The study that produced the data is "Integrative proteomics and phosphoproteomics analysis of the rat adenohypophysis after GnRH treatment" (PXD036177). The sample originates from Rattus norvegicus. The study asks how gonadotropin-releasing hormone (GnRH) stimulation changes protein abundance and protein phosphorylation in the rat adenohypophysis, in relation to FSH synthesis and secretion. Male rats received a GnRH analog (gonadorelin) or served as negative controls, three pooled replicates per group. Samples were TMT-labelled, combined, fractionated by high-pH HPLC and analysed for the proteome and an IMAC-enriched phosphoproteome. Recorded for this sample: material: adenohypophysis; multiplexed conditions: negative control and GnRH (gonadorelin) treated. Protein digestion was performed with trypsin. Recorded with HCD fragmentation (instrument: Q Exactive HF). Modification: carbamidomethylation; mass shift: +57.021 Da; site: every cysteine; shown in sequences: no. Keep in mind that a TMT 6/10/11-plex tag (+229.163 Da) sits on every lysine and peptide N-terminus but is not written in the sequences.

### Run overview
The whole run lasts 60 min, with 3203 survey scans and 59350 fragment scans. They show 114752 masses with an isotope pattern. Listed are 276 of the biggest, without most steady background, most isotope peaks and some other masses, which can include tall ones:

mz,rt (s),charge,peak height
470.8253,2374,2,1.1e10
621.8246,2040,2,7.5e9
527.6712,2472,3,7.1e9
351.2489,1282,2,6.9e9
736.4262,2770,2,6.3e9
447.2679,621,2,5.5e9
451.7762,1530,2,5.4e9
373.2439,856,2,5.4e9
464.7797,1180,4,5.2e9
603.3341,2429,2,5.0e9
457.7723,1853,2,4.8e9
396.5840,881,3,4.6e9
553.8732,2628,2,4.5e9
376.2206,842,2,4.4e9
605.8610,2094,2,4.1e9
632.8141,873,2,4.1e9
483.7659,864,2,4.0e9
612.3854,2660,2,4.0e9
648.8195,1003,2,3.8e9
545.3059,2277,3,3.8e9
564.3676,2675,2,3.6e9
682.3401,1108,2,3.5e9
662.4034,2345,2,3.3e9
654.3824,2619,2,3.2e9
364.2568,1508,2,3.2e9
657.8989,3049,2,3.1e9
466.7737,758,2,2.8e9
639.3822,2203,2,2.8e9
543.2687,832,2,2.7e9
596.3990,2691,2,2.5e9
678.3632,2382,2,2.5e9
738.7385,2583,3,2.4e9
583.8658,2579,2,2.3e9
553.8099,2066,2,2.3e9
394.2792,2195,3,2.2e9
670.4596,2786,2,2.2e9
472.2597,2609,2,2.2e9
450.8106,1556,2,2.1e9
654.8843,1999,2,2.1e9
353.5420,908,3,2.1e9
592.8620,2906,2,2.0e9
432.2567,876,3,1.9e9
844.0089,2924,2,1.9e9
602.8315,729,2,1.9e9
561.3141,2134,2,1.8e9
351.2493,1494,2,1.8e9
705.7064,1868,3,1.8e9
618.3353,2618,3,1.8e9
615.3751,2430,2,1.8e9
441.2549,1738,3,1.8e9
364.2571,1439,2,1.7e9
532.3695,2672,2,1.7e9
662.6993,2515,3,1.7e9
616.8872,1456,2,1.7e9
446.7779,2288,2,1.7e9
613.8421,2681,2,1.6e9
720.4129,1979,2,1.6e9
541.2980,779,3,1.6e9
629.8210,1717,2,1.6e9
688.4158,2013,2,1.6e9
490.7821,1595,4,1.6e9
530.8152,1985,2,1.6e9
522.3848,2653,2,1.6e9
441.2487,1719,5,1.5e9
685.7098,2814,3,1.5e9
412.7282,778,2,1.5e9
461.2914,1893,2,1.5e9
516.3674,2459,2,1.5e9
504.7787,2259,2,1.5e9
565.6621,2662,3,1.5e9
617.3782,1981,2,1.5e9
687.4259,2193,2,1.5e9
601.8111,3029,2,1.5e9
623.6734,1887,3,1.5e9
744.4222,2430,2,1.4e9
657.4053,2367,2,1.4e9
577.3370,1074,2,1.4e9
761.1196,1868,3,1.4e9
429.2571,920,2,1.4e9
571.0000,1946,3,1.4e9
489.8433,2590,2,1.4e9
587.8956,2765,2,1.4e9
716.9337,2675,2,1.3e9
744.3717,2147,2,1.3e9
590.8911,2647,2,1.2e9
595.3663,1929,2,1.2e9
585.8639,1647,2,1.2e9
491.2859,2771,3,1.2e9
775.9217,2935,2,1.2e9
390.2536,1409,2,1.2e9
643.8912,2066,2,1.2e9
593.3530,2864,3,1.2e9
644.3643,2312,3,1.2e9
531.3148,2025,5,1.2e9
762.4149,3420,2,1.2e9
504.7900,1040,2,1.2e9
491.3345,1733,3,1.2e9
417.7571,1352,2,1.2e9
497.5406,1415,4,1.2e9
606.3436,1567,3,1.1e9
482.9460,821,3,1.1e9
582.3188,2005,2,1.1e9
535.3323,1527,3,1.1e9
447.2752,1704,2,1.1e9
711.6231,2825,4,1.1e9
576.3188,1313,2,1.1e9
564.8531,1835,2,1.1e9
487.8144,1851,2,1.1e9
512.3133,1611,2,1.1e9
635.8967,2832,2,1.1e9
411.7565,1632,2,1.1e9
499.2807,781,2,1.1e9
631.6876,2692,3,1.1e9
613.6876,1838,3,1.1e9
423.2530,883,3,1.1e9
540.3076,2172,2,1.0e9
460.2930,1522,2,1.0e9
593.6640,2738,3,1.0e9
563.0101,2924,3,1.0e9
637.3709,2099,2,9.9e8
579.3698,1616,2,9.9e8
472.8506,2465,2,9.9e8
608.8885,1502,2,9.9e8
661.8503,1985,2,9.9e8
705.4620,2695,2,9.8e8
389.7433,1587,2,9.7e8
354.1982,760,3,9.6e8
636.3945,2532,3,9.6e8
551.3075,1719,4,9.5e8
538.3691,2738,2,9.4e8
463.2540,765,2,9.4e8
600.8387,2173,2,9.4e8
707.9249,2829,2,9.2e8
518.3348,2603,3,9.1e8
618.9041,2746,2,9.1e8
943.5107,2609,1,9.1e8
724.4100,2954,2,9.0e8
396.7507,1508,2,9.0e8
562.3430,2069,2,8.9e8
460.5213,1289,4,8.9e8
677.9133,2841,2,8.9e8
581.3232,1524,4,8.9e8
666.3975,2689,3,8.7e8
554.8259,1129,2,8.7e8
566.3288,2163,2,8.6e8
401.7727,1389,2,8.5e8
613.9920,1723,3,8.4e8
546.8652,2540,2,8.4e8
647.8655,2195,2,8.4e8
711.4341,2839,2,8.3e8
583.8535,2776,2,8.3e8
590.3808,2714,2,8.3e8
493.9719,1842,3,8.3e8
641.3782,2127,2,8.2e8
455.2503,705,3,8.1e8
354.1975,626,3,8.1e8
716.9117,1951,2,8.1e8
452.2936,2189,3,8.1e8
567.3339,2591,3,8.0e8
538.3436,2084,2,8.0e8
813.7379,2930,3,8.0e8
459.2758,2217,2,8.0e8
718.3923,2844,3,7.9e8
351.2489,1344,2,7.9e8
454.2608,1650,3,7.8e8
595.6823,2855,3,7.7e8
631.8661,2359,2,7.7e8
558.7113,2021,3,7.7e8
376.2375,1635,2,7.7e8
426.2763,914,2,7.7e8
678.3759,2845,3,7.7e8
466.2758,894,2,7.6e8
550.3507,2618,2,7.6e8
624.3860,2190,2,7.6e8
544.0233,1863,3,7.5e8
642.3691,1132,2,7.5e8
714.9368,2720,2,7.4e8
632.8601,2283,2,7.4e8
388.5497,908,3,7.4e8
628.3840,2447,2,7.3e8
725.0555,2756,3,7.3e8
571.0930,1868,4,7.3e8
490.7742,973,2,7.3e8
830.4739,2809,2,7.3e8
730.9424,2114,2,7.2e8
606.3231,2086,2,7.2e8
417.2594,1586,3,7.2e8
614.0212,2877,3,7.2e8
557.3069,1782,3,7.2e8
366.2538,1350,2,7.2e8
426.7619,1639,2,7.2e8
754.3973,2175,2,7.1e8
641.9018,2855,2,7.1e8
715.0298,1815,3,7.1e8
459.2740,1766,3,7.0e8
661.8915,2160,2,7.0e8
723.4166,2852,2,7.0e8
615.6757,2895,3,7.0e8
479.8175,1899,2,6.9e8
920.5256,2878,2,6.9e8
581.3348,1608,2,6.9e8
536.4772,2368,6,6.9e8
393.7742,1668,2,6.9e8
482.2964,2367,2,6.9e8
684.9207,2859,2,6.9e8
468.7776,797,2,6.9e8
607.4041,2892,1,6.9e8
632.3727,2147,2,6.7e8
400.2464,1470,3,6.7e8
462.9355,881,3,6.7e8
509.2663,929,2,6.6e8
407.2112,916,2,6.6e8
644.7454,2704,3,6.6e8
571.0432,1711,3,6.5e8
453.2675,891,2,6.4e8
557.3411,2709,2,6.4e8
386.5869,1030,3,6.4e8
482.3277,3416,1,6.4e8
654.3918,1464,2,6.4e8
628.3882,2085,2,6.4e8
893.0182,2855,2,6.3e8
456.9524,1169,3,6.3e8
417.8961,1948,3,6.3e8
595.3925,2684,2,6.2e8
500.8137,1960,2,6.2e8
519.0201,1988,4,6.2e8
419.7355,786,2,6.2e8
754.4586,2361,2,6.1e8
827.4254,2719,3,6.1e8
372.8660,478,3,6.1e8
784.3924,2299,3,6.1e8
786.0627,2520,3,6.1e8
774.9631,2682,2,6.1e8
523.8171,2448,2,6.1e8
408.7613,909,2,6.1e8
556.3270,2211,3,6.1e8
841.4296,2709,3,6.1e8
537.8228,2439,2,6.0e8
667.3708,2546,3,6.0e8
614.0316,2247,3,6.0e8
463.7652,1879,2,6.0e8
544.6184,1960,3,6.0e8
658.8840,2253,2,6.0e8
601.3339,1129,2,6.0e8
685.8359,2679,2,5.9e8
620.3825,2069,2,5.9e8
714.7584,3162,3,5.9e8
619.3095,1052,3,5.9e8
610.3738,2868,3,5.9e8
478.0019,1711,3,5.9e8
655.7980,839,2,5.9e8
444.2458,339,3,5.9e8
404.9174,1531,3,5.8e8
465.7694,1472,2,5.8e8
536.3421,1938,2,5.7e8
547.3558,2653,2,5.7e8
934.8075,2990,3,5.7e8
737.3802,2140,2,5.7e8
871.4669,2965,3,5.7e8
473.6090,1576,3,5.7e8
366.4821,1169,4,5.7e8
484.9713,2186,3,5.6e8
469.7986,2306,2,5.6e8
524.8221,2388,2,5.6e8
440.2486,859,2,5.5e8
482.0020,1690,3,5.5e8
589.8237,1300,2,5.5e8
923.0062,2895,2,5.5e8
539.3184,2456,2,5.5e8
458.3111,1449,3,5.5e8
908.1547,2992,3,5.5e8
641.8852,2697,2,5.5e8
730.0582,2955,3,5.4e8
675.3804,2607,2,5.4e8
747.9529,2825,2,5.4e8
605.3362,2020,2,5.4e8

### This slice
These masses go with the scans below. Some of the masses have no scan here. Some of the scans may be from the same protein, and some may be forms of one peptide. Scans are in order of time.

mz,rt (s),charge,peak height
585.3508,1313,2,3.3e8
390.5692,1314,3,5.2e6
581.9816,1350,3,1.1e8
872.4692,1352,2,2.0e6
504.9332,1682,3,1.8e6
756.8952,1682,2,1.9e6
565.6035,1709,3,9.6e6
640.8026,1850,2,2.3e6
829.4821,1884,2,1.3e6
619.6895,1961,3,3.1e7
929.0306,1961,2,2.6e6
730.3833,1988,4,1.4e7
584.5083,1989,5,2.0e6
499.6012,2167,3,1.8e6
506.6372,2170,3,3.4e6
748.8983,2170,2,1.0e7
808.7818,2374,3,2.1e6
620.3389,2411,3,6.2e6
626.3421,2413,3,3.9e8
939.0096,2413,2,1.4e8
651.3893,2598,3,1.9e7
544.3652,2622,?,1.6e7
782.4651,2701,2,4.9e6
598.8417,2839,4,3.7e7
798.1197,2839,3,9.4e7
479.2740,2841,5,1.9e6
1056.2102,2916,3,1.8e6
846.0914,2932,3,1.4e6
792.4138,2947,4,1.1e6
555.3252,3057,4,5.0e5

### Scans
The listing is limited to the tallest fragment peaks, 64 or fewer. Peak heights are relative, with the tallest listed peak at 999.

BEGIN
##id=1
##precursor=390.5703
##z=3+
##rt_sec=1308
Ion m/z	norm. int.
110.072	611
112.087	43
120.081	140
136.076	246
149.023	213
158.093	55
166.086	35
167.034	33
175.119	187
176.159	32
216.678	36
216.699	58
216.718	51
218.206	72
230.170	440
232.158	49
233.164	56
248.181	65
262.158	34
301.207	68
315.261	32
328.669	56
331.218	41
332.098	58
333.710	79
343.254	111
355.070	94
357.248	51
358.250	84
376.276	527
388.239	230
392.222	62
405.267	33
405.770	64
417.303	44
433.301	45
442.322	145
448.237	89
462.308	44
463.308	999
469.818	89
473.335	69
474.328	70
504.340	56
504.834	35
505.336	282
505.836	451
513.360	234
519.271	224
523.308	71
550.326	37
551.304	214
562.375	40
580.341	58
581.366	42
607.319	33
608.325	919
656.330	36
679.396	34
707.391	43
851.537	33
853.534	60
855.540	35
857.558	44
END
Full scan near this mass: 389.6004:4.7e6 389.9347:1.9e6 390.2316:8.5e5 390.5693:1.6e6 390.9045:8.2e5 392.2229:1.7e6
Top hit: ASYGVSK
ID confidence: almost certain, 99%
Labelled peaks: {"y1": 376.28, "y2": 463.31, "y2(2+)": 232.16, "y3": 562.38, "b1": 301.21, "b2": 388.24, "b3": 551.30, "b4": 608.33, "b5": 707.39, "a3": 523.31, "a5": 679.40, "imm. Y": 136.08, "tag ion": 230.17}

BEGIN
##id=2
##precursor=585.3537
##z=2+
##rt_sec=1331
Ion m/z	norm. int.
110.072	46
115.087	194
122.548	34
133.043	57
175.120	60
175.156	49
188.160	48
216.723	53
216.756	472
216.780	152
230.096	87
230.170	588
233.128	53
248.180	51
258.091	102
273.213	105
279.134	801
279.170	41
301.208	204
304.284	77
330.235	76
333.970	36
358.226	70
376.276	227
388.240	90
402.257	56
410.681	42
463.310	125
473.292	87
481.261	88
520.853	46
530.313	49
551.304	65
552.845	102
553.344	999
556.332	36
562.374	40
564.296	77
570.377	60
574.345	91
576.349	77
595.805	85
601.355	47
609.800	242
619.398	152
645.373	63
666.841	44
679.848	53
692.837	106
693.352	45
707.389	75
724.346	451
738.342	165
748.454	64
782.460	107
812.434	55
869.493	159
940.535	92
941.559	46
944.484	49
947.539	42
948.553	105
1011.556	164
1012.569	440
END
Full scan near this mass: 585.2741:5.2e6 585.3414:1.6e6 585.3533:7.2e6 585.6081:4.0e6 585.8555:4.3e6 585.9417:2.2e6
Same neutral mass as scan 1, in a different charge state and at about the same time. Shared peaks include scan 1's b1, b2, b3, b5, y1, y2 and y3.
Top hit: ASYGVSK
ID confidence: almost certain, 99%
Labelled peaks: {"y1": 376.28, "y2": 463.31, "y3": 562.37, "y4": 619.40, "y5": 782.46, "y6": 869.49, "b1": 301.21, "b2": 388.24, "b3": 551.30, "b5": 707.39, "a1": 273.21, "prec-H2O(2+)": 576.35, "tag ion": 230.17}

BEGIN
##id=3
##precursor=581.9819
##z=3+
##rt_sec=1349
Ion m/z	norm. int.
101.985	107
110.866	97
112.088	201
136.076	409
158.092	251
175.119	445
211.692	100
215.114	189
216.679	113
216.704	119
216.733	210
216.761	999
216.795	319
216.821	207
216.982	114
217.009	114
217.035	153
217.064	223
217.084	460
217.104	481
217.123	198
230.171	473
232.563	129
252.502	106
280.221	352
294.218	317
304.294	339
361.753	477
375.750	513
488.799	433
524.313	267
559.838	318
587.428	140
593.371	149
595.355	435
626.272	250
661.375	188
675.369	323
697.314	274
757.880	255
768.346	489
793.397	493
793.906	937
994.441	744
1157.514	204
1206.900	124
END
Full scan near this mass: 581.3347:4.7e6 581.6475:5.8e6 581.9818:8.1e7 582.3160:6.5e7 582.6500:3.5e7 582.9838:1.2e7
Top hit: KYPEAAACYGR
ID confidence: almost certain, 99%
Labelled peaks: {"y1": 175.12, "y5": 626.27, "y6": 697.31, "y7": 768.35, "y9": 994.44, "y10": 1157.51, "b1": 587.43, "b1(2+)": 294.22, "b2(2+)": 375.75, "b4(2+)": 488.80, "b5(2+)": 524.31, "b6(2+)": 559.84, "b7(2+)": 595.36, "b8(2+)": 675.37, "y1-NH3": 158.09, "y2-NH3": 215.11, "imm. R-NH3": 112.09, "imm. Y": 136.08, "tag ion": 230.17}

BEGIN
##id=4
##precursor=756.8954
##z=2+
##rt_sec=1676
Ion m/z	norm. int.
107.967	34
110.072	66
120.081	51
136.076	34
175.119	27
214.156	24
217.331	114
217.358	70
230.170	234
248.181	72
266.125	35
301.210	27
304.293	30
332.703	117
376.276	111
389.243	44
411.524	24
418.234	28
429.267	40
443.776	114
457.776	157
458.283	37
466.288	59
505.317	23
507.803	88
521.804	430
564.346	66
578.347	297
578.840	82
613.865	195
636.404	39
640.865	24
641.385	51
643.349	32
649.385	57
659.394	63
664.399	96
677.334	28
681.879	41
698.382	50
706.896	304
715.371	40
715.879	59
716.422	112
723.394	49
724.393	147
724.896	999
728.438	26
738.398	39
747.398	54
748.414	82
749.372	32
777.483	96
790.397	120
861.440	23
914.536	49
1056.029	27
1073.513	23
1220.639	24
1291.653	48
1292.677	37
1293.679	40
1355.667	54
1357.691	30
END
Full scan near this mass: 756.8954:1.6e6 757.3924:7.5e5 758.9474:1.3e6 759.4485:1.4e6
Top hit: GMGSLDAM(ox)EK
ID confidence: highly likely, 90%
Labelled peaks: {"y1": 376.28, "y2": 505.32, "y4": 723.39, "b2": 418.23, "b6": 790.40, "b7": 861.44, "y4-CH4SO": 659.39, "b9-CH4SO": 1073.51, "prec-CH4SO(2+)": 724.90, "tag ion": 230.17}

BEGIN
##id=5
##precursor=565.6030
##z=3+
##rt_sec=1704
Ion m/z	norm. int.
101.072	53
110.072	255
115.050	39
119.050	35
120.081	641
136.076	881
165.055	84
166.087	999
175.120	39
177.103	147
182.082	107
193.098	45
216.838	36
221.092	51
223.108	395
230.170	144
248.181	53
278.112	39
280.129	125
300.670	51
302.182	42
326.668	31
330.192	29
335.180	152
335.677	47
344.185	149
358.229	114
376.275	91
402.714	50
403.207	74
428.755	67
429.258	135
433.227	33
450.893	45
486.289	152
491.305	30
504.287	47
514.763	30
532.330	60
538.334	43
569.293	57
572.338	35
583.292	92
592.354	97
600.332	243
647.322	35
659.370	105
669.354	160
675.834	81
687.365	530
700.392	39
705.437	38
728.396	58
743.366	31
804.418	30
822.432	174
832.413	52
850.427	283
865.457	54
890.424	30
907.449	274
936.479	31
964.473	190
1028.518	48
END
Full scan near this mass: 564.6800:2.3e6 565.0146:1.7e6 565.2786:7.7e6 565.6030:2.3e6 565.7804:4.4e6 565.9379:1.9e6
Top hit: PWSQHYHQGYY
ID confidence: highly likely, 90%
Labelled peaks: {"y1": 182.08, "b3": 600.33, "b4": 728.40, "b5": 865.46, "b5(2+)": 433.23, "b6": 1028.52, "b6(2+)": 514.76, "b7(2+)": 583.29, "b8(2+)": 647.32, "b9(2+)": 675.83, "a3": 572.34, "imm. Q": 101.07, "imm. H": 110.07, "imm. Y": 136.08, "tag ion": 230.17}

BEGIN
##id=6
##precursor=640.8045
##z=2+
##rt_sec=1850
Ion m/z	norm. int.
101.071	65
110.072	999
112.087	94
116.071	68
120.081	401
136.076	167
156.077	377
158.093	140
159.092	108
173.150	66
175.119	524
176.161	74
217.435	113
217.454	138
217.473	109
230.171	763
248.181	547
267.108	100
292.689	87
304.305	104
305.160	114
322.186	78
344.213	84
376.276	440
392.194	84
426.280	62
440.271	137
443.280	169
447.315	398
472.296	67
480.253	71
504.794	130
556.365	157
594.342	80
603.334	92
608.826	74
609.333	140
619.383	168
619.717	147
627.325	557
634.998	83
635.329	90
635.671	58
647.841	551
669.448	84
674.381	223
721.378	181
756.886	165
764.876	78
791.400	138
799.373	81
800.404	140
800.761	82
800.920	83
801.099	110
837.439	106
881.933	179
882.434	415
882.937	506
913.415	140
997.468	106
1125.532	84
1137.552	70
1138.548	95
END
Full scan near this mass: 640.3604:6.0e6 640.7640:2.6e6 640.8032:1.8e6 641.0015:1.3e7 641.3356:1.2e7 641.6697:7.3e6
Top hit: LEMAYCQH
ID confidence: more likely than not, 75%
Labelled peaks: {"y1": 156.08, "b2": 472.30, "b3": 603.33, "b4": 674.38, "b5": 837.44, "b6": 997.47, "b7": 1125.53, "y2-NH3": 267.11, "imm. Q": 101.07, "imm. H": 110.07, "imm. Y": 136.08, "tag ion": 230.17}

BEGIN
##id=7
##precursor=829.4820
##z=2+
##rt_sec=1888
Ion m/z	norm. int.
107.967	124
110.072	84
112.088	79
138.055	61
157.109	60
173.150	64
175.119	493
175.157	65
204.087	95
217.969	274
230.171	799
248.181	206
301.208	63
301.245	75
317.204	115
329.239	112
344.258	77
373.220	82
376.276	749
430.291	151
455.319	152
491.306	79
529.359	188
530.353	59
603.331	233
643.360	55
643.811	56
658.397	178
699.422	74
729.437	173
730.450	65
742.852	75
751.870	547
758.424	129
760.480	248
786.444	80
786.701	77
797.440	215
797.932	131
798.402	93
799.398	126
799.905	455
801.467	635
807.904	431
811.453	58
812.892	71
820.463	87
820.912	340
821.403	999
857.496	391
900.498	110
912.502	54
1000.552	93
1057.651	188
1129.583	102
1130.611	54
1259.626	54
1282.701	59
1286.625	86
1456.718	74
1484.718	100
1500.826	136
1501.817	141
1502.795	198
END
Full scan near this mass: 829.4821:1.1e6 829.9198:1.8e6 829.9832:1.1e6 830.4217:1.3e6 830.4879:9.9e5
Top hit: SLVEAQPNVDK
ID confidence: almost certain, 99%
Labelled peaks: {"y1": 376.28, "y2": 491.31, "y5": 801.47, "y7": 1000.55, "b1": 317.20, "b2": 430.29, "b3": 529.36, "b4": 658.40, "b5": 729.44, "b6": 857.50, "b10": 1282.70, "y6-NH3": 912.50, "prec-H2O(2+)": 820.46, "tag ion": 230.17}

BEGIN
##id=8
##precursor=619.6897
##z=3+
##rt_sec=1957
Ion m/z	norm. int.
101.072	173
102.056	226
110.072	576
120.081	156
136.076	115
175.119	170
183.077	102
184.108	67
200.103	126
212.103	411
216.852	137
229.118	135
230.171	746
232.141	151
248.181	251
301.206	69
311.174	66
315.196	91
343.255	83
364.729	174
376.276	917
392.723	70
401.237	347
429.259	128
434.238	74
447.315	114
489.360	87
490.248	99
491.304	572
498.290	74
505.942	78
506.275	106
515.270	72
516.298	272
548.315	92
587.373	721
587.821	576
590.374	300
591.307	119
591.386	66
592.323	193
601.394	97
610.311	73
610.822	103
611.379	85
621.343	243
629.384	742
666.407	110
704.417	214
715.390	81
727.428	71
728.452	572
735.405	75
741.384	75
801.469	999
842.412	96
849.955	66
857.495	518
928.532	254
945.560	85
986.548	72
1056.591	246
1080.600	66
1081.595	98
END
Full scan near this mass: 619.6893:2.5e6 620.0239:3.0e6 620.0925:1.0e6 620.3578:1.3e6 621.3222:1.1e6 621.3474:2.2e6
Relative to scan 7, the neutral mass is about 199.10 Da heavier. Recurring here: scan 7's y1, y2 and y5. Shifted by that mass: scan 7's b1 to 516.30 (b3 here), b2 to 629.38 (b4 here), b3 to 728.45 (b5 here), b4 to 857.50 (b6 here), b5 to 928.53 (b7 here).
Top hit: AQSLVEAQPNVDK
ID confidence: almost certain, 99%
Labelled peaks: {"y1": 376.28, "y2": 491.30, "y3": 590.37, "y4": 704.42, "y5": 801.47, "y5(2+)": 401.24, "b1": 301.21, "b3": 516.30, "b4": 629.38, "b5": 728.45, "b6": 857.50, "b7": 928.53, "b8": 1056.59, "y5-NH3(2+)": 392.72, "b3-H2O": 498.29, "b4-H2O": 611.38, "PN-CO internal": 184.11, "AQ internal": 200.10, "PN internal": 212.10, "VE internal": 229.12, "PNV internal": 311.17, "imm. Q": 101.07, "imm. E": 102.06, "tag ion": 230.17}

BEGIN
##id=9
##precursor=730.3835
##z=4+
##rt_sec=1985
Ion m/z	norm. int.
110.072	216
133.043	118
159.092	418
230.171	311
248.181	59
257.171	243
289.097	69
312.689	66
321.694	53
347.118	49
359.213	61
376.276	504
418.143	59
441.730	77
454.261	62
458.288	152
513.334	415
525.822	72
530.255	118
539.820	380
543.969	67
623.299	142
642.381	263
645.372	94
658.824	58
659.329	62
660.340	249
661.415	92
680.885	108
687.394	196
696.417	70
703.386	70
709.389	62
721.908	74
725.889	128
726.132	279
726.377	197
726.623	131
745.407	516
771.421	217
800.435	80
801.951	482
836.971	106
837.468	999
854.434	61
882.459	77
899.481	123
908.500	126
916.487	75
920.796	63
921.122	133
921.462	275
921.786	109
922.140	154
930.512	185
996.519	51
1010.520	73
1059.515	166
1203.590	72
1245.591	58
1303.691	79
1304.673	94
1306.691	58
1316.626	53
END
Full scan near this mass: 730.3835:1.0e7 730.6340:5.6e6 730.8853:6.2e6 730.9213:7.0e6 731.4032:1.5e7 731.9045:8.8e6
Top hit: EAQKYPNAELAWCQEEHK
ID confidence: almost certain, 99%
Labelled peaks: {"y1": 376.28, "y2": 513.33, "y2(2+)": 257.17, "y3": 642.38, "y3(2+)": 321.69, "y4": 771.42, "y5": 899.48, "y6": 1059.52, "y6(2+)": 530.26, "y7": 1245.59, "y7(2+)": 623.30, "y8": 1316.63, "y8(2+)": 658.82, "b1": 359.21, "b4(2+)": 458.29, "b5(2+)": 539.82, "b7(2+)": 645.37, "b8(2+)": 680.89, "b9(2+)": 745.41, "b10(2+)": 801.95, "b11(2+)": 837.47, "b12(2+)": 930.51, "b13(2+)": 1010.52, "b16(2+)": 1203.59, "y3-H2O(2+)": 312.69, "y5-NH3": 882.46, "y5-NH3(2+)": 441.73, "prec-H2O(4+)": 725.89, "prec-NH3(4+)": 726.13, "CQ internal": 289.10, "WC internal": 347.12, "imm. H": 110.07, "imm. C(cam)": 133.04, "imm. W": 159.09, "tag ion": 230.17, "y8(2+) 13C": 659.33, "prec-NH3(4+) 13C": 726.38, "prec-NH3(4+) 13C2": 726.62}

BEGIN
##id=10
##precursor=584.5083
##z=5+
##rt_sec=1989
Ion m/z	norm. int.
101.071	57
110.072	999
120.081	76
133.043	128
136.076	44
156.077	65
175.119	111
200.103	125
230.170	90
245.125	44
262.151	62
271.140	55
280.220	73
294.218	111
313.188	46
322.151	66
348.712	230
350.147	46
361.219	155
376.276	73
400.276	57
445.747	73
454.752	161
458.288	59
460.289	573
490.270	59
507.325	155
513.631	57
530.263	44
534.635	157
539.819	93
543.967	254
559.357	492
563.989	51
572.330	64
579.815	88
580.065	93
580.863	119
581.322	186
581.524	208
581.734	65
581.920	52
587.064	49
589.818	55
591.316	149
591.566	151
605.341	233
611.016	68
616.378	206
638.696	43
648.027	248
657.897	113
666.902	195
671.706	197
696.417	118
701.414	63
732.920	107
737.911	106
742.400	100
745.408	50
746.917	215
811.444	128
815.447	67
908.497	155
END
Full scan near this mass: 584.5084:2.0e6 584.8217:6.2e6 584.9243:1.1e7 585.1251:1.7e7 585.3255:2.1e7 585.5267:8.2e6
Same neutral mass as scan 9, at another charge and at about the same time. Shared peaks include that scan's b4(2+), b5(2+), b9(2+), y1 and y6(2+).
Top hit: EAQKYPNAELAWCQEEHK
ID confidence: highly likely, 90%
Labelled peaks: {"y1": 376.28, "y6(2+)": 530.26, "b4(2+)": 458.29, "b5(2+)": 539.82, "b9(2+)": 745.41, "imm. Q": 101.07, "imm. H": 110.07, "imm. C(cam)": 133.04, "imm. Y": 136.08, "tag ion": 230.17}

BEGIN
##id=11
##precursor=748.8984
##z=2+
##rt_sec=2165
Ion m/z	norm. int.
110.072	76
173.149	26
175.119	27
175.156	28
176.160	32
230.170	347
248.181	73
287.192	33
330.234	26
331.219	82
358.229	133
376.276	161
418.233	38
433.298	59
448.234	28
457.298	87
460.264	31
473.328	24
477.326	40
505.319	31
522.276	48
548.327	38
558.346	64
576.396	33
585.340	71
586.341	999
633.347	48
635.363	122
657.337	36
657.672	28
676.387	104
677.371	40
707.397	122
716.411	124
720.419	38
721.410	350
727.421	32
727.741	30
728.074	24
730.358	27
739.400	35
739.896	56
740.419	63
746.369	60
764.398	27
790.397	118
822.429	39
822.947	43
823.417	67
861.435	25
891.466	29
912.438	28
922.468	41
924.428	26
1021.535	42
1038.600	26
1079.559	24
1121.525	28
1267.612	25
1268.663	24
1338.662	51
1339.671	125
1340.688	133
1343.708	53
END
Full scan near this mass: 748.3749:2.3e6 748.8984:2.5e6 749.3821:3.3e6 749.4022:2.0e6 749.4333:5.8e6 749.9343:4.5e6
Relative to scan 4, this peptide measures about 15.99 Da lighter. Recurring here: scan 4's b2, b6, b7, y1 and y2. Moved by the same mass: that scan's y4 to 707.40.
Top hit: GMGSLDAMEK
ID confidence: highly likely, 90%
Labelled peaks: {"y1": 376.28, "y2": 505.32, "y4": 707.40, "y5": 822.43, "y8": 1079.56, "b1": 287.19, "b2": 418.23, "b6": 790.40, "b7": 861.44, "b9": 1121.53, "prec-H2O(2+)": 739.90, "tag ion": 230.17}
Another precursor seems to contribute: TESFEVVTK, 2+, precursor 749.43. Ions: b2 460.26, y2 477.33, y3 576.40, b6 922.47, b7 1021.54, y7 1038.60

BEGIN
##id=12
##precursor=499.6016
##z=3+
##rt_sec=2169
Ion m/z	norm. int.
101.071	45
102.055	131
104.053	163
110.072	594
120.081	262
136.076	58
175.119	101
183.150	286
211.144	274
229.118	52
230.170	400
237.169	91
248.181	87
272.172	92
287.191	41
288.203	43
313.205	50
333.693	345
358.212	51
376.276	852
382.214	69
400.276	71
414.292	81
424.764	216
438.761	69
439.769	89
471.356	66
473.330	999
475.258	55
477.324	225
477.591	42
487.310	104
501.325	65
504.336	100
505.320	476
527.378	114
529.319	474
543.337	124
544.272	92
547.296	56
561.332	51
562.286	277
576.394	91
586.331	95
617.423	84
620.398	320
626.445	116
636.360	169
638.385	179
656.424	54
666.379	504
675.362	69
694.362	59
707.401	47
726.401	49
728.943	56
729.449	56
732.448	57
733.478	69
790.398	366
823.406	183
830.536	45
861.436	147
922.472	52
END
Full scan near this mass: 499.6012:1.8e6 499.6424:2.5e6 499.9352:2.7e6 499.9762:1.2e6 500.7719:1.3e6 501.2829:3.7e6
Same neutral mass as scan 11, at another charge and at about the same time. The peaks in common include scan 11's b1, b6, b7, y1, y2 and y4.
Top hit: GMGSLDAMEK
ID confidence: almost certain, 99%
Labelled peaks: {"y1": 376.28, "y2": 505.32, "y3": 636.36, "y4": 707.40, "b1": 287.19, "b3": 475.26, "b4": 562.29, "b6": 790.40, "b7": 861.44, "y2-H2O": 487.31, "b4-H2O": 544.27, "imm. E": 102.06, "imm. M": 104.05, "tag ion": 230.17}
Another precursor seems to contribute: GLEHPLFPK, 3+, precursor 499.31. Ions: b2 400.28, y2 473.33, b3 529.32, y3 620.40, b4 666.38, y4 733.48, y5 830.54

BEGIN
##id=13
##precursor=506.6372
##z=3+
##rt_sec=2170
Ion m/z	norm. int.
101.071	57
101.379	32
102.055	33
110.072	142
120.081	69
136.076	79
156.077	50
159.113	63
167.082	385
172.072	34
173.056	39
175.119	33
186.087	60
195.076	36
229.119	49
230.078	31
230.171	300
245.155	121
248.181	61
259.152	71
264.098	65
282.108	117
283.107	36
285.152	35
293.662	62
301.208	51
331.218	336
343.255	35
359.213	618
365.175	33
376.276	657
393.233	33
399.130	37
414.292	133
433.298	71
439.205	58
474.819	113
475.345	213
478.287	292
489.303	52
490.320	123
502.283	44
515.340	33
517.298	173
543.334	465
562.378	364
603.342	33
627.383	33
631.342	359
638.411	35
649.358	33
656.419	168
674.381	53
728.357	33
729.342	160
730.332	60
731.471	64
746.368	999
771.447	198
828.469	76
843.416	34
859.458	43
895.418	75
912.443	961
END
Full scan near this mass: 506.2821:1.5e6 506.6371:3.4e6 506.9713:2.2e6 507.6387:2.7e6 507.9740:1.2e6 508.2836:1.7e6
Top hit: ALELDGQSVK
ID confidence: almost certain, 99%
Labelled peaks: {"y1": 376.28, "y2": 475.35, "y3": 562.38, "b1": 301.21, "b2": 414.29, "b3": 543.33, "b4": 656.42, "b5": 771.45, "b6": 828.47, "b4-H2O": 638.41, "a3": 515.34, "imm. Q": 101.07, "imm. E": 102.06, "tag ion": 230.17}

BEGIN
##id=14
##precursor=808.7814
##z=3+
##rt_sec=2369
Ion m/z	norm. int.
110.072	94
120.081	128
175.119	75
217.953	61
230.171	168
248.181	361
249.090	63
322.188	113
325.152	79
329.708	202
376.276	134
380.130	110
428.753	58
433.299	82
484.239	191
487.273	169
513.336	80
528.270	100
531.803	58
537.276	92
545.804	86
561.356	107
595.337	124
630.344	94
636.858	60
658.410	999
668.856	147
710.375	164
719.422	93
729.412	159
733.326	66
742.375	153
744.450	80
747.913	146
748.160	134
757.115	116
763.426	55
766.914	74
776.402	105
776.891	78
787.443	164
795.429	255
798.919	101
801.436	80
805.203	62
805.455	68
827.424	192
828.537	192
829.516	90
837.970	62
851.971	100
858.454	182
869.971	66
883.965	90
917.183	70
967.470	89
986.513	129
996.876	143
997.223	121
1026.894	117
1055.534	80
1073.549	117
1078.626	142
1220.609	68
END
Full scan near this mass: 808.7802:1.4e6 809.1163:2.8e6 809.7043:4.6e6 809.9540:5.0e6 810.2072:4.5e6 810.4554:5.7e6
Top hit: KDCEVVM(ox)M(ox)IGLPGAGK
ID confidence: almost certain, 99%
Labelled peaks: {"y1": 376.28, "y2": 433.30, "y4": 561.36, "y5": 658.41, "y5(2+)": 329.71, "b5(2+)": 545.80, "b6(2+)": 595.34, "b7(2+)": 668.86, "b8(2+)": 742.38, "b9(2+)": 798.92, "b10(2+)": 827.42, "b11(2+)": 883.97, "tag ion": 230.17}

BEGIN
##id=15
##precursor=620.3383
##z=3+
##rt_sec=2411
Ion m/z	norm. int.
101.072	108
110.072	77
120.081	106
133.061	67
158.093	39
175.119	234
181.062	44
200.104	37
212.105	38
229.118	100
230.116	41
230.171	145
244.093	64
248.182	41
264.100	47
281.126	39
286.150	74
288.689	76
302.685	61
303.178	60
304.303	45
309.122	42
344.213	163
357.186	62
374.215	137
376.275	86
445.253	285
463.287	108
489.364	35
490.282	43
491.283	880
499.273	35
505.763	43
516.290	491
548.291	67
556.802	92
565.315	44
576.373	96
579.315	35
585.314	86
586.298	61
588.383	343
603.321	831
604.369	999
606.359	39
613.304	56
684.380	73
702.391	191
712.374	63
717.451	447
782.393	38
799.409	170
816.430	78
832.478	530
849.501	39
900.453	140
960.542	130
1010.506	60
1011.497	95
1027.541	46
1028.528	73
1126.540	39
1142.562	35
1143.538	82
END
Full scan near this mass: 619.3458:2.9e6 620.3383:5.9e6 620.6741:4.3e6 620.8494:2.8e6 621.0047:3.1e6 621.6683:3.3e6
Top hit: NFILDQT(-h2o)NVSAAAQR
ID confidence: highly likely, 90%
Labelled peaks: {"y1": 175.12, "y2": 303.18, "y3": 374.22, "y4": 445.25, "y5": 516.29, "y6": 603.32, "y7": 702.39, "y8": 816.43, "y11": 1142.56, "b1": 344.21, "b2": 491.28, "b3": 604.37, "b4": 717.45, "b5": 832.48, "b6": 960.54, "y1-NH3": 158.09, "y2-NH3": 286.15, "y3-NH3": 357.19, "y6-H2O": 585.31, "y6-NH3": 586.30, "y7-H2O": 684.38, "y8-NH3": 799.41, "y10-NH3": 1010.51, "a2": 463.29, "a3": 576.37, "AQ internal": 200.10, "QT(-h2o) internal": 212.11, "LD internal": 229.12, "SAA internal": 230.12, "DQ internal": 244.09, "imm. Q": 101.07, "imm. F": 120.08, "tag ion": 230.17}

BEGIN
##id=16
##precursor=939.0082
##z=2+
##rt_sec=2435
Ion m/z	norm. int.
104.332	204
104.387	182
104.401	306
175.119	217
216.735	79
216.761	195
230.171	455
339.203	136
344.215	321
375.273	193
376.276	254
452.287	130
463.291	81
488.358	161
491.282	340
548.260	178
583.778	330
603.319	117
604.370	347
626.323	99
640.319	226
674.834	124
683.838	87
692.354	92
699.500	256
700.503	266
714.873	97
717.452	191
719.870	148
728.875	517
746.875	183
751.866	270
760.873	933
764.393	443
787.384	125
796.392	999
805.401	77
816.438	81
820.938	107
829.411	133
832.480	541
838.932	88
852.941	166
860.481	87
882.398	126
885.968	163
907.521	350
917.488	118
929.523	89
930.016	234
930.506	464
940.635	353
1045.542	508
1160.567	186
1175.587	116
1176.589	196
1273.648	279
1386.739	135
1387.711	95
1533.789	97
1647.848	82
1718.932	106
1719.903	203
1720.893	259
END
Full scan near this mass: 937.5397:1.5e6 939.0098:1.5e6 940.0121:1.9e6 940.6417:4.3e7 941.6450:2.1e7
Relative to scan 15, this peptide measures about 18.01 Da heavier. Recurring here: that scan's b1, b2, b3, b4, b5, y1, y6 and y8. Moved by the same mass: that scan's y11 to 1160.57.
Top hit: NFILDQTNVSAAAQR
ID confidence: almost certain, 99%
Labelled peaks: {"y1": 175.12, "y6": 603.32, "y8": 816.44, "y9": 917.49, "y10": 1045.54, "y11": 1160.57, "y12": 1273.65, "y13": 1386.74, "y14": 1533.79, "b1": 344.22, "b2": 491.28, "b3": 604.37, "b4": 717.45, "b5": 832.48, "a2": 463.29, "prec-H2O(2+)": 930.02, "prec-NH3(2+)": 930.51, "tag ion": 230.17}

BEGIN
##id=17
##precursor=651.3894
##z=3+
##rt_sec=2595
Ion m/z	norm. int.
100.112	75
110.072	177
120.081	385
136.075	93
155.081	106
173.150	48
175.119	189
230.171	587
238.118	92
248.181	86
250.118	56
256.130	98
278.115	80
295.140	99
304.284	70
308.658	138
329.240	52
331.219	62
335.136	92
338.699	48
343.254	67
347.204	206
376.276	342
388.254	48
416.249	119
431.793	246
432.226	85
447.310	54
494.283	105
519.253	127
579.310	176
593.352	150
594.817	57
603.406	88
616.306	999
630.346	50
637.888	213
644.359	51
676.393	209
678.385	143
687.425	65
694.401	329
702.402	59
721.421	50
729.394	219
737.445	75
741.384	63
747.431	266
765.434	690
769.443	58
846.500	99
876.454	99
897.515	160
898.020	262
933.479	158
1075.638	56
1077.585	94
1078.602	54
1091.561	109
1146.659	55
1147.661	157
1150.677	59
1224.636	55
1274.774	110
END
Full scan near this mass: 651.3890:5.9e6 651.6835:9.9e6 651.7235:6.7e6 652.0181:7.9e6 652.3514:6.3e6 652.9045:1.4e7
Top hit: WYVPLSDKEK
ID confidence: about even, 55%
Labelled peaks: {"y1": 376.28, "y3(2+)": 431.79, "y7": 1274.77, "y7(2+)": 637.89, "y8(2+)": 687.43, "b1": 416.25, "b2": 579.31, "b3": 678.39, "a1": 388.25, "imm. Y": 136.08, "tag ion": 230.17}
Another precursor seems to contribute: TYVTAPGTGFLPGDTAR, 3+, precursor 651.68. Ions: y1 175.12, y3 347.20, b2 494.28, y5 519.25, b3 593.35, y6 616.31, b4 694.40, y7 729.39, b5 765.43, y8 876.45, y9 933.48, b9 1077.59

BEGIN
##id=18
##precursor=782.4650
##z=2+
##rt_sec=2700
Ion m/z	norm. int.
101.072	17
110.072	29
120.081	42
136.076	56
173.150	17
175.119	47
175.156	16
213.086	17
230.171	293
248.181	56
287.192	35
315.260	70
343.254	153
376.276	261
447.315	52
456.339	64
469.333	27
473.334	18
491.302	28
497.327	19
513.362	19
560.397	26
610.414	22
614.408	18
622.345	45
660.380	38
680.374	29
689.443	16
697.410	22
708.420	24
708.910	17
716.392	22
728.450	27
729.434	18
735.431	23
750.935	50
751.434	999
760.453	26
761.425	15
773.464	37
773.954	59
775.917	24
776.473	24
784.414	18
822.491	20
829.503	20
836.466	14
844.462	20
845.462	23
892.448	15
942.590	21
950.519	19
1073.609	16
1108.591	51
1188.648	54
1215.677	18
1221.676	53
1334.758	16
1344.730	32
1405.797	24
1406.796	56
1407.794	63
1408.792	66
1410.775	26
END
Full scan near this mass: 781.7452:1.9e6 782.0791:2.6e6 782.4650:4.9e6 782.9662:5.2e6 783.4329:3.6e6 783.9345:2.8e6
Top hit: ILGTNTIMDK
ID confidence: almost certain, 99%
Labelled peaks: {"y1": 376.28, "y2": 491.30, "y3": 622.35, "y4": 735.43, "y5": 836.47, "y6": 950.52, "y8": 1108.59, "y9": 1221.68, "b1": 343.25, "b2": 456.34, "b3": 513.36, "b4": 614.41, "b5": 728.45, "b6": 829.50, "b7": 942.59, "b8": 1073.61, "b9": 1188.65, "a1": 315.26, "prec-H2O(2+)": 773.46, "prec-NH3(2+)": 773.95, "tag ion": 230.17}

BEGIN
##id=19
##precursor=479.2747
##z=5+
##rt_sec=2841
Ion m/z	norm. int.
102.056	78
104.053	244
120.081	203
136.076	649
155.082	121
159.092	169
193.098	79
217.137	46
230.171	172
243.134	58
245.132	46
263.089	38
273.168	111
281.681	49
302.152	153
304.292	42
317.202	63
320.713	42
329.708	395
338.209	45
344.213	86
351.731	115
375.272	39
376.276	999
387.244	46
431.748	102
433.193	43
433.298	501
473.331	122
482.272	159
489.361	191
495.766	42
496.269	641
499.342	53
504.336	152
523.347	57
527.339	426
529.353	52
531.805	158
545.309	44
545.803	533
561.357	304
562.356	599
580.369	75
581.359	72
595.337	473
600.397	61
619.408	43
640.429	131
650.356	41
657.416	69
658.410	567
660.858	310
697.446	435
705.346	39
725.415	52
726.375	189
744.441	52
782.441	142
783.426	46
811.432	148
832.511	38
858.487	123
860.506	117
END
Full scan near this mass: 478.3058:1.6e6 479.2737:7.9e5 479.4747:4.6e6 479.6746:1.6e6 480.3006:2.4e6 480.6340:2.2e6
Against scan 14, the neutral mass is about 31.99 Da lighter. Recurring here: that scan's b5(2+), b6(2+), y1, y2, y4, y5 and y5(2+). Shifted by that mass, divided by the ion's charge: scan 14's b8(2+) to 726.38, b10(2+) to 811.43.
Top hit: KDCEVVMMIGLPGAGK
ID confidence: almost certain, 99%
Labelled peaks: {"y1": 376.28, "y2": 433.30, "y3": 504.34, "y4": 561.36, "y5": 658.41, "y5(2+)": 329.71, "b2(2+)": 351.73, "b3(2+)": 431.75, "b4(2+)": 496.27, "b5(2+)": 545.80, "b6(2+)": 595.34, "b7(2+)": 660.86, "b8(2+)": 726.38, "b10(2+)": 811.43, "PG internal": 155.08, "MI-CO internal": 217.14, "MI internal": 245.13, "MM internal": 263.09, "MIG internal": 302.15, "MMIG internal": 433.19, "imm. E": 102.06, "imm. M": 104.05, "tag ion": 230.17}

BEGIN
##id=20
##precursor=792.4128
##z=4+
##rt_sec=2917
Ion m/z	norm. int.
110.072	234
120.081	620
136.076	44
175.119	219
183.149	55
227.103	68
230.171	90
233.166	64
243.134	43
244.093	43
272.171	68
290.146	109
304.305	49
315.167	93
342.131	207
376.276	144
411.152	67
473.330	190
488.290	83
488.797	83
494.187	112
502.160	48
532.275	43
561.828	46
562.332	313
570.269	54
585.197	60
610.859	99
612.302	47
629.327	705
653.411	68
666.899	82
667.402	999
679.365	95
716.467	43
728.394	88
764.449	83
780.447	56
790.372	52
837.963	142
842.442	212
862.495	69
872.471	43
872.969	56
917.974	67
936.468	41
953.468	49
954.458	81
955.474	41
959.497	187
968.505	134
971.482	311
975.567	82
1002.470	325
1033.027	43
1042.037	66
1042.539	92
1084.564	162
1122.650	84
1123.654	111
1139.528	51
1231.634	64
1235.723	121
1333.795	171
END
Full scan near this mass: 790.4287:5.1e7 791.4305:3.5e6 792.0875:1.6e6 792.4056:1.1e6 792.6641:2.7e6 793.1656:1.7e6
Top hit: EKPYFPIPEDCTFIQ(deam)NVPLEDR
ID confidence: highly likely, 85%
Could also be: EKPYFPIPEDCTFIQN(deam)VPLEDR, less likely, 10%
Labelled peaks (best match): {"y1": 175.12, "y2": 290.15, "y4": 532.28, "y5": 629.33, "y5(2+)": 315.17, "y6": 728.39, "y7": 842.44, "y8": 971.48, "y9": 1084.56, "y10": 1231.63, "b2": 716.47, "b4(2+)": 488.80, "b5": 1123.65, "b5(2+)": 562.33, "b6(2+)": 610.86, "b7": 1333.80, "b7(2+)": 667.40, "b9(2+)": 780.45, "b10(2+)": 837.96, "b11(2+)": 917.97, "b12(2+)": 968.51, "b13(2+)": 1042.04, "y5-NH3": 612.30, "y8-H2O": 953.47, "y8-NH3": 954.46, "b12-H2O(2+)": 959.50, "b13-H2O(2+)": 1033.03, "PE internal": 227.10, "IQ(deam) internal": 243.13, "Q(deam)N internal": 244.09, "PED internal": 342.13, "PEDC internal": 502.16, "imm. F": 120.08, "imm. Y": 136.08, "tag ion": 230.17, "b13(2+) 13C": 1042.54}

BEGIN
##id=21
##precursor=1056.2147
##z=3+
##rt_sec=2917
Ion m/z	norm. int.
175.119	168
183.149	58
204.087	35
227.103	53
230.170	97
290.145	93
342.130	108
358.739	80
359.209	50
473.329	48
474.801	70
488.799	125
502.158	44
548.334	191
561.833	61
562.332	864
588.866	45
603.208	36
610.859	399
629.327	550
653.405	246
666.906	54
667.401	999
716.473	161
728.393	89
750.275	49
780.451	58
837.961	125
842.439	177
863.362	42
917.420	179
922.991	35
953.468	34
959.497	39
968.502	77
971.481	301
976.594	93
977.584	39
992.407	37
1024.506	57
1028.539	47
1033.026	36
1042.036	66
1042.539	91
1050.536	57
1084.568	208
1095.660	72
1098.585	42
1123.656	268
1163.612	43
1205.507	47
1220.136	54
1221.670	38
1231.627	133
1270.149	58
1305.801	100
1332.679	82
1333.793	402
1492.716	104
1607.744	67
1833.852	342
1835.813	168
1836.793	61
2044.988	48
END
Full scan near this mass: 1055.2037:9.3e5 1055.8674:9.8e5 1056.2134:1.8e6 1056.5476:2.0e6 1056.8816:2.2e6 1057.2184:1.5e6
The same neutral mass as scan 20, at another charge and at about the same time. The peaks in common include that scan's y1, y2, y5, y6, y7, y8, y9 and y10.
Top hit: EKPYFPIPEDCTFIQ(deam)NVPLEDR
ID confidence: highly likely, 95%
Labelled peaks: {"y1": 175.12, "y2": 290.15, "y5": 629.33, "y6": 728.39, "y7": 842.44, "y8": 971.48, "y9": 1084.57, "y10": 1231.63, "y11": 1332.68, "y12": 1492.72, "y13": 1607.74, "y15": 1833.85, "y15(2+)": 917.42, "b1": 359.21, "b2": 716.47, "b2(2+)": 358.74, "b4": 976.59, "b4(2+)": 488.80, "b5": 1123.66, "b5(2+)": 562.33, "b6(2+)": 610.86, "b7": 1333.79, "b7(2+)": 667.40, "b9(2+)": 780.45, "b10(2+)": 837.96, "b12(2+)": 968.50, "b13(2+)": 1042.04, "b14(2+)": 1098.59, "b16(2+)": 1220.14, "y8-H2O": 953.47, "b12-H2O(2+)": 959.50, "b13-H2O(2+)": 1033.03, "a5": 1095.66, "a7": 1305.80, "prec-NH3(3+)": 1050.54, "PE internal": 227.10, "PED internal": 342.13, "PEDC internal": 502.16, "PEDCT internal": 603.21, "PEDCTF internal": 750.28, "tag ion": 230.17, "b13(2+) 13C": 1042.54}

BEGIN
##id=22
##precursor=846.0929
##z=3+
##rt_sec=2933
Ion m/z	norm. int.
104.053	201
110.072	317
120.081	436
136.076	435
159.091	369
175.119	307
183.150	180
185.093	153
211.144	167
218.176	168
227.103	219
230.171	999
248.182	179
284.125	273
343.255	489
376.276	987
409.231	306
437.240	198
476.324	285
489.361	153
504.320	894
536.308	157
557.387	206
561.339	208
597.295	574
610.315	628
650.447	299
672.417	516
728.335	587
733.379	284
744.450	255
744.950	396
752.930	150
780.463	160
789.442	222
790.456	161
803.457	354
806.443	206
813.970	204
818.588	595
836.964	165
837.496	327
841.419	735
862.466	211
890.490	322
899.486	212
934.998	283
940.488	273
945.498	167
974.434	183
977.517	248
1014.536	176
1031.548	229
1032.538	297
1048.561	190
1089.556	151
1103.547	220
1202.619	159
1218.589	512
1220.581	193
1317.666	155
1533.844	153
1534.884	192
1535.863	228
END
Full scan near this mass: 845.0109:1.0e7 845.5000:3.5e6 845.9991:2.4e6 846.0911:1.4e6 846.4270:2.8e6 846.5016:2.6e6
Top hit: TIIDMSSANGVDYVIMGMPHR
ID confidence: almost certain, 98%
Labelled peaks: {"y1": 175.12, "y3": 409.23, "y5": 597.30, "y6": 728.34, "y7": 841.42, "y8": 940.49, "y9": 1103.55, "y10": 1218.59, "b3": 557.39, "b4": 672.42, "b5": 803.46, "b6": 890.49, "b7": 977.52, "b8": 1048.56, "imm. M": 104.05, "imm. H": 110.07, "imm. Y": 136.08, "tag ion": 230.17}

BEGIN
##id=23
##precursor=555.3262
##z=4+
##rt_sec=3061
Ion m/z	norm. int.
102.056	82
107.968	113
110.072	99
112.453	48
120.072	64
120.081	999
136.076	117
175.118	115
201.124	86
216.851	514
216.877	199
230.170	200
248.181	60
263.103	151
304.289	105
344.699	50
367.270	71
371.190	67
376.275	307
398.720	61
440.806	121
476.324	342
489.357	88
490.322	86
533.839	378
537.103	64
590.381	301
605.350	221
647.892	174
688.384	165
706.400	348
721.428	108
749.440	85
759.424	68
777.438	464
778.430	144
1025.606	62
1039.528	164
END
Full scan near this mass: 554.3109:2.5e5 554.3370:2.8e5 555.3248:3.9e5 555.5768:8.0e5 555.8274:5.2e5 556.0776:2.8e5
Top hit: FLDTAFDLDAFKK
ID confidence: almost certain, 99%
Labelled peaks: {"y1": 376.28, "y2(2+)": 367.27, "y3(2+)": 440.81, "y4(2+)": 476.32, "y5(2+)": 533.84, "y6(2+)": 590.38, "y7(2+)": 647.89, "y8(2+)": 721.43, "b2": 490.32, "b3": 605.35, "b4": 706.40, "b5": 777.44, "b7": 1039.53, "b4-H2O": 688.38, "b5-H2O": 759.42, "a5": 749.44, "FD internal": 263.10, "imm. F": 120.08, "tag ion": 230.17}

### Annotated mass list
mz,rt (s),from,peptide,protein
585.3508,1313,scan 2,ASYGVSK,Hnrnpu
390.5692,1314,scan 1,ASYGVSK,Hnrnpu
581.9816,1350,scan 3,KYPEAAACYGR,Stub1
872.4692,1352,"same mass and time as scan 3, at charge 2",KYPEAAACYGR,Stub1
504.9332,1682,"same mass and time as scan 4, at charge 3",GMGSLDAM(ox)EK,Impdh1
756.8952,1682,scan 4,GMGSLDAM(ox)EK,Impdh1
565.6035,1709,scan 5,PWSQHYHQGYY,Hnrnpu
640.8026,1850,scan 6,LEMAYCQH (uncertain),"Ogdh, if the peptide is right"
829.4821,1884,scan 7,SLVEAQPNVDK,Ogdh
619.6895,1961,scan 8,AQSLVEAQPNVDK,Ogdh
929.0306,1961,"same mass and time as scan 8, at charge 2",AQSLVEAQPNVDK,Ogdh
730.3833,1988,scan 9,EAQKYPNAELAWCQEEHK,Ogdh
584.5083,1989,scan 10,EAQKYPNAELAWCQEEHK,Ogdh
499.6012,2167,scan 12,GMGSLDAMEK,Impdh1
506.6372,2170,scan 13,ALELDGQSVK,Stub1
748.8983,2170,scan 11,GMGSLDAMEK,Impdh1
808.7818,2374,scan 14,KDCEVVM(ox)M(ox)IGLPGAGK,Hnrnpu
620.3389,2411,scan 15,NFILDQT(-h2o)NVSAAAQR,Hnrnpu
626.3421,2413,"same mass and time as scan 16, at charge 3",NFILDQTNVSAAAQR,Hnrnpu
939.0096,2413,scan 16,NFILDQTNVSAAAQR,Hnrnpu
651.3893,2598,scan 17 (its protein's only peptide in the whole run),WYVPLSDKEK (uncertain),"Ap1s2, if the peptide is right (rests on one peptide)"
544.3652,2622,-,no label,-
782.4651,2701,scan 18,ILGTNTIMDK,Hnrnpu
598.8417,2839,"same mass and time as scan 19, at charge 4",KDCEVVMMIGLPGAGK,Hnrnpu
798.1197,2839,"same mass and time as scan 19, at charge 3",KDCEVVMMIGLPGAGK,Hnrnpu
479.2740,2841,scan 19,KDCEVVMMIGLPGAGK,Hnrnpu
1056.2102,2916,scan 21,EKPYFPIPEDCTFIQ(deam)NVPLEDR,Hnrnpu
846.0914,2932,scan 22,TIIDMSSANGVDYVIMGMPHR,Ogdh
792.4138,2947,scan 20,EKPYFPIPEDCTFIQ(deam)NVPLEDR (site uncertain),Hnrnpu
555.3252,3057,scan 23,FLDTAFDLDAFKK,Ogdh

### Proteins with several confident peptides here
- Scans 1, 2, 5, 14, 15, 16, 18, 19, 20 and 21: 6 peptides of Heterogeneous nuclear ribonucleoprotein U (Hnrnpu, Q6IMY8). These scans cover residues 299-305, 437-458, 469-484, 501-510, 550-564 and 788-798 of its 798 residues.
- Scans 3 and 13: 2 peptides of E3 ubiquitin-protein ligase CHIP (Stub1, A6HD62). These scans cover residues 42-52 and 87-96 of its 304 residues.
- Scans 7, 8, 9, 10, 22 and 23: 5 peptides of 2-oxoglutarate dehydrogenase complex component E1 (Ogdh, Q5XI78). These scans cover residues 110-122, 292-312, 944-961 and 1009-1021 of its 1023 residues. Scan 6 may belong here too.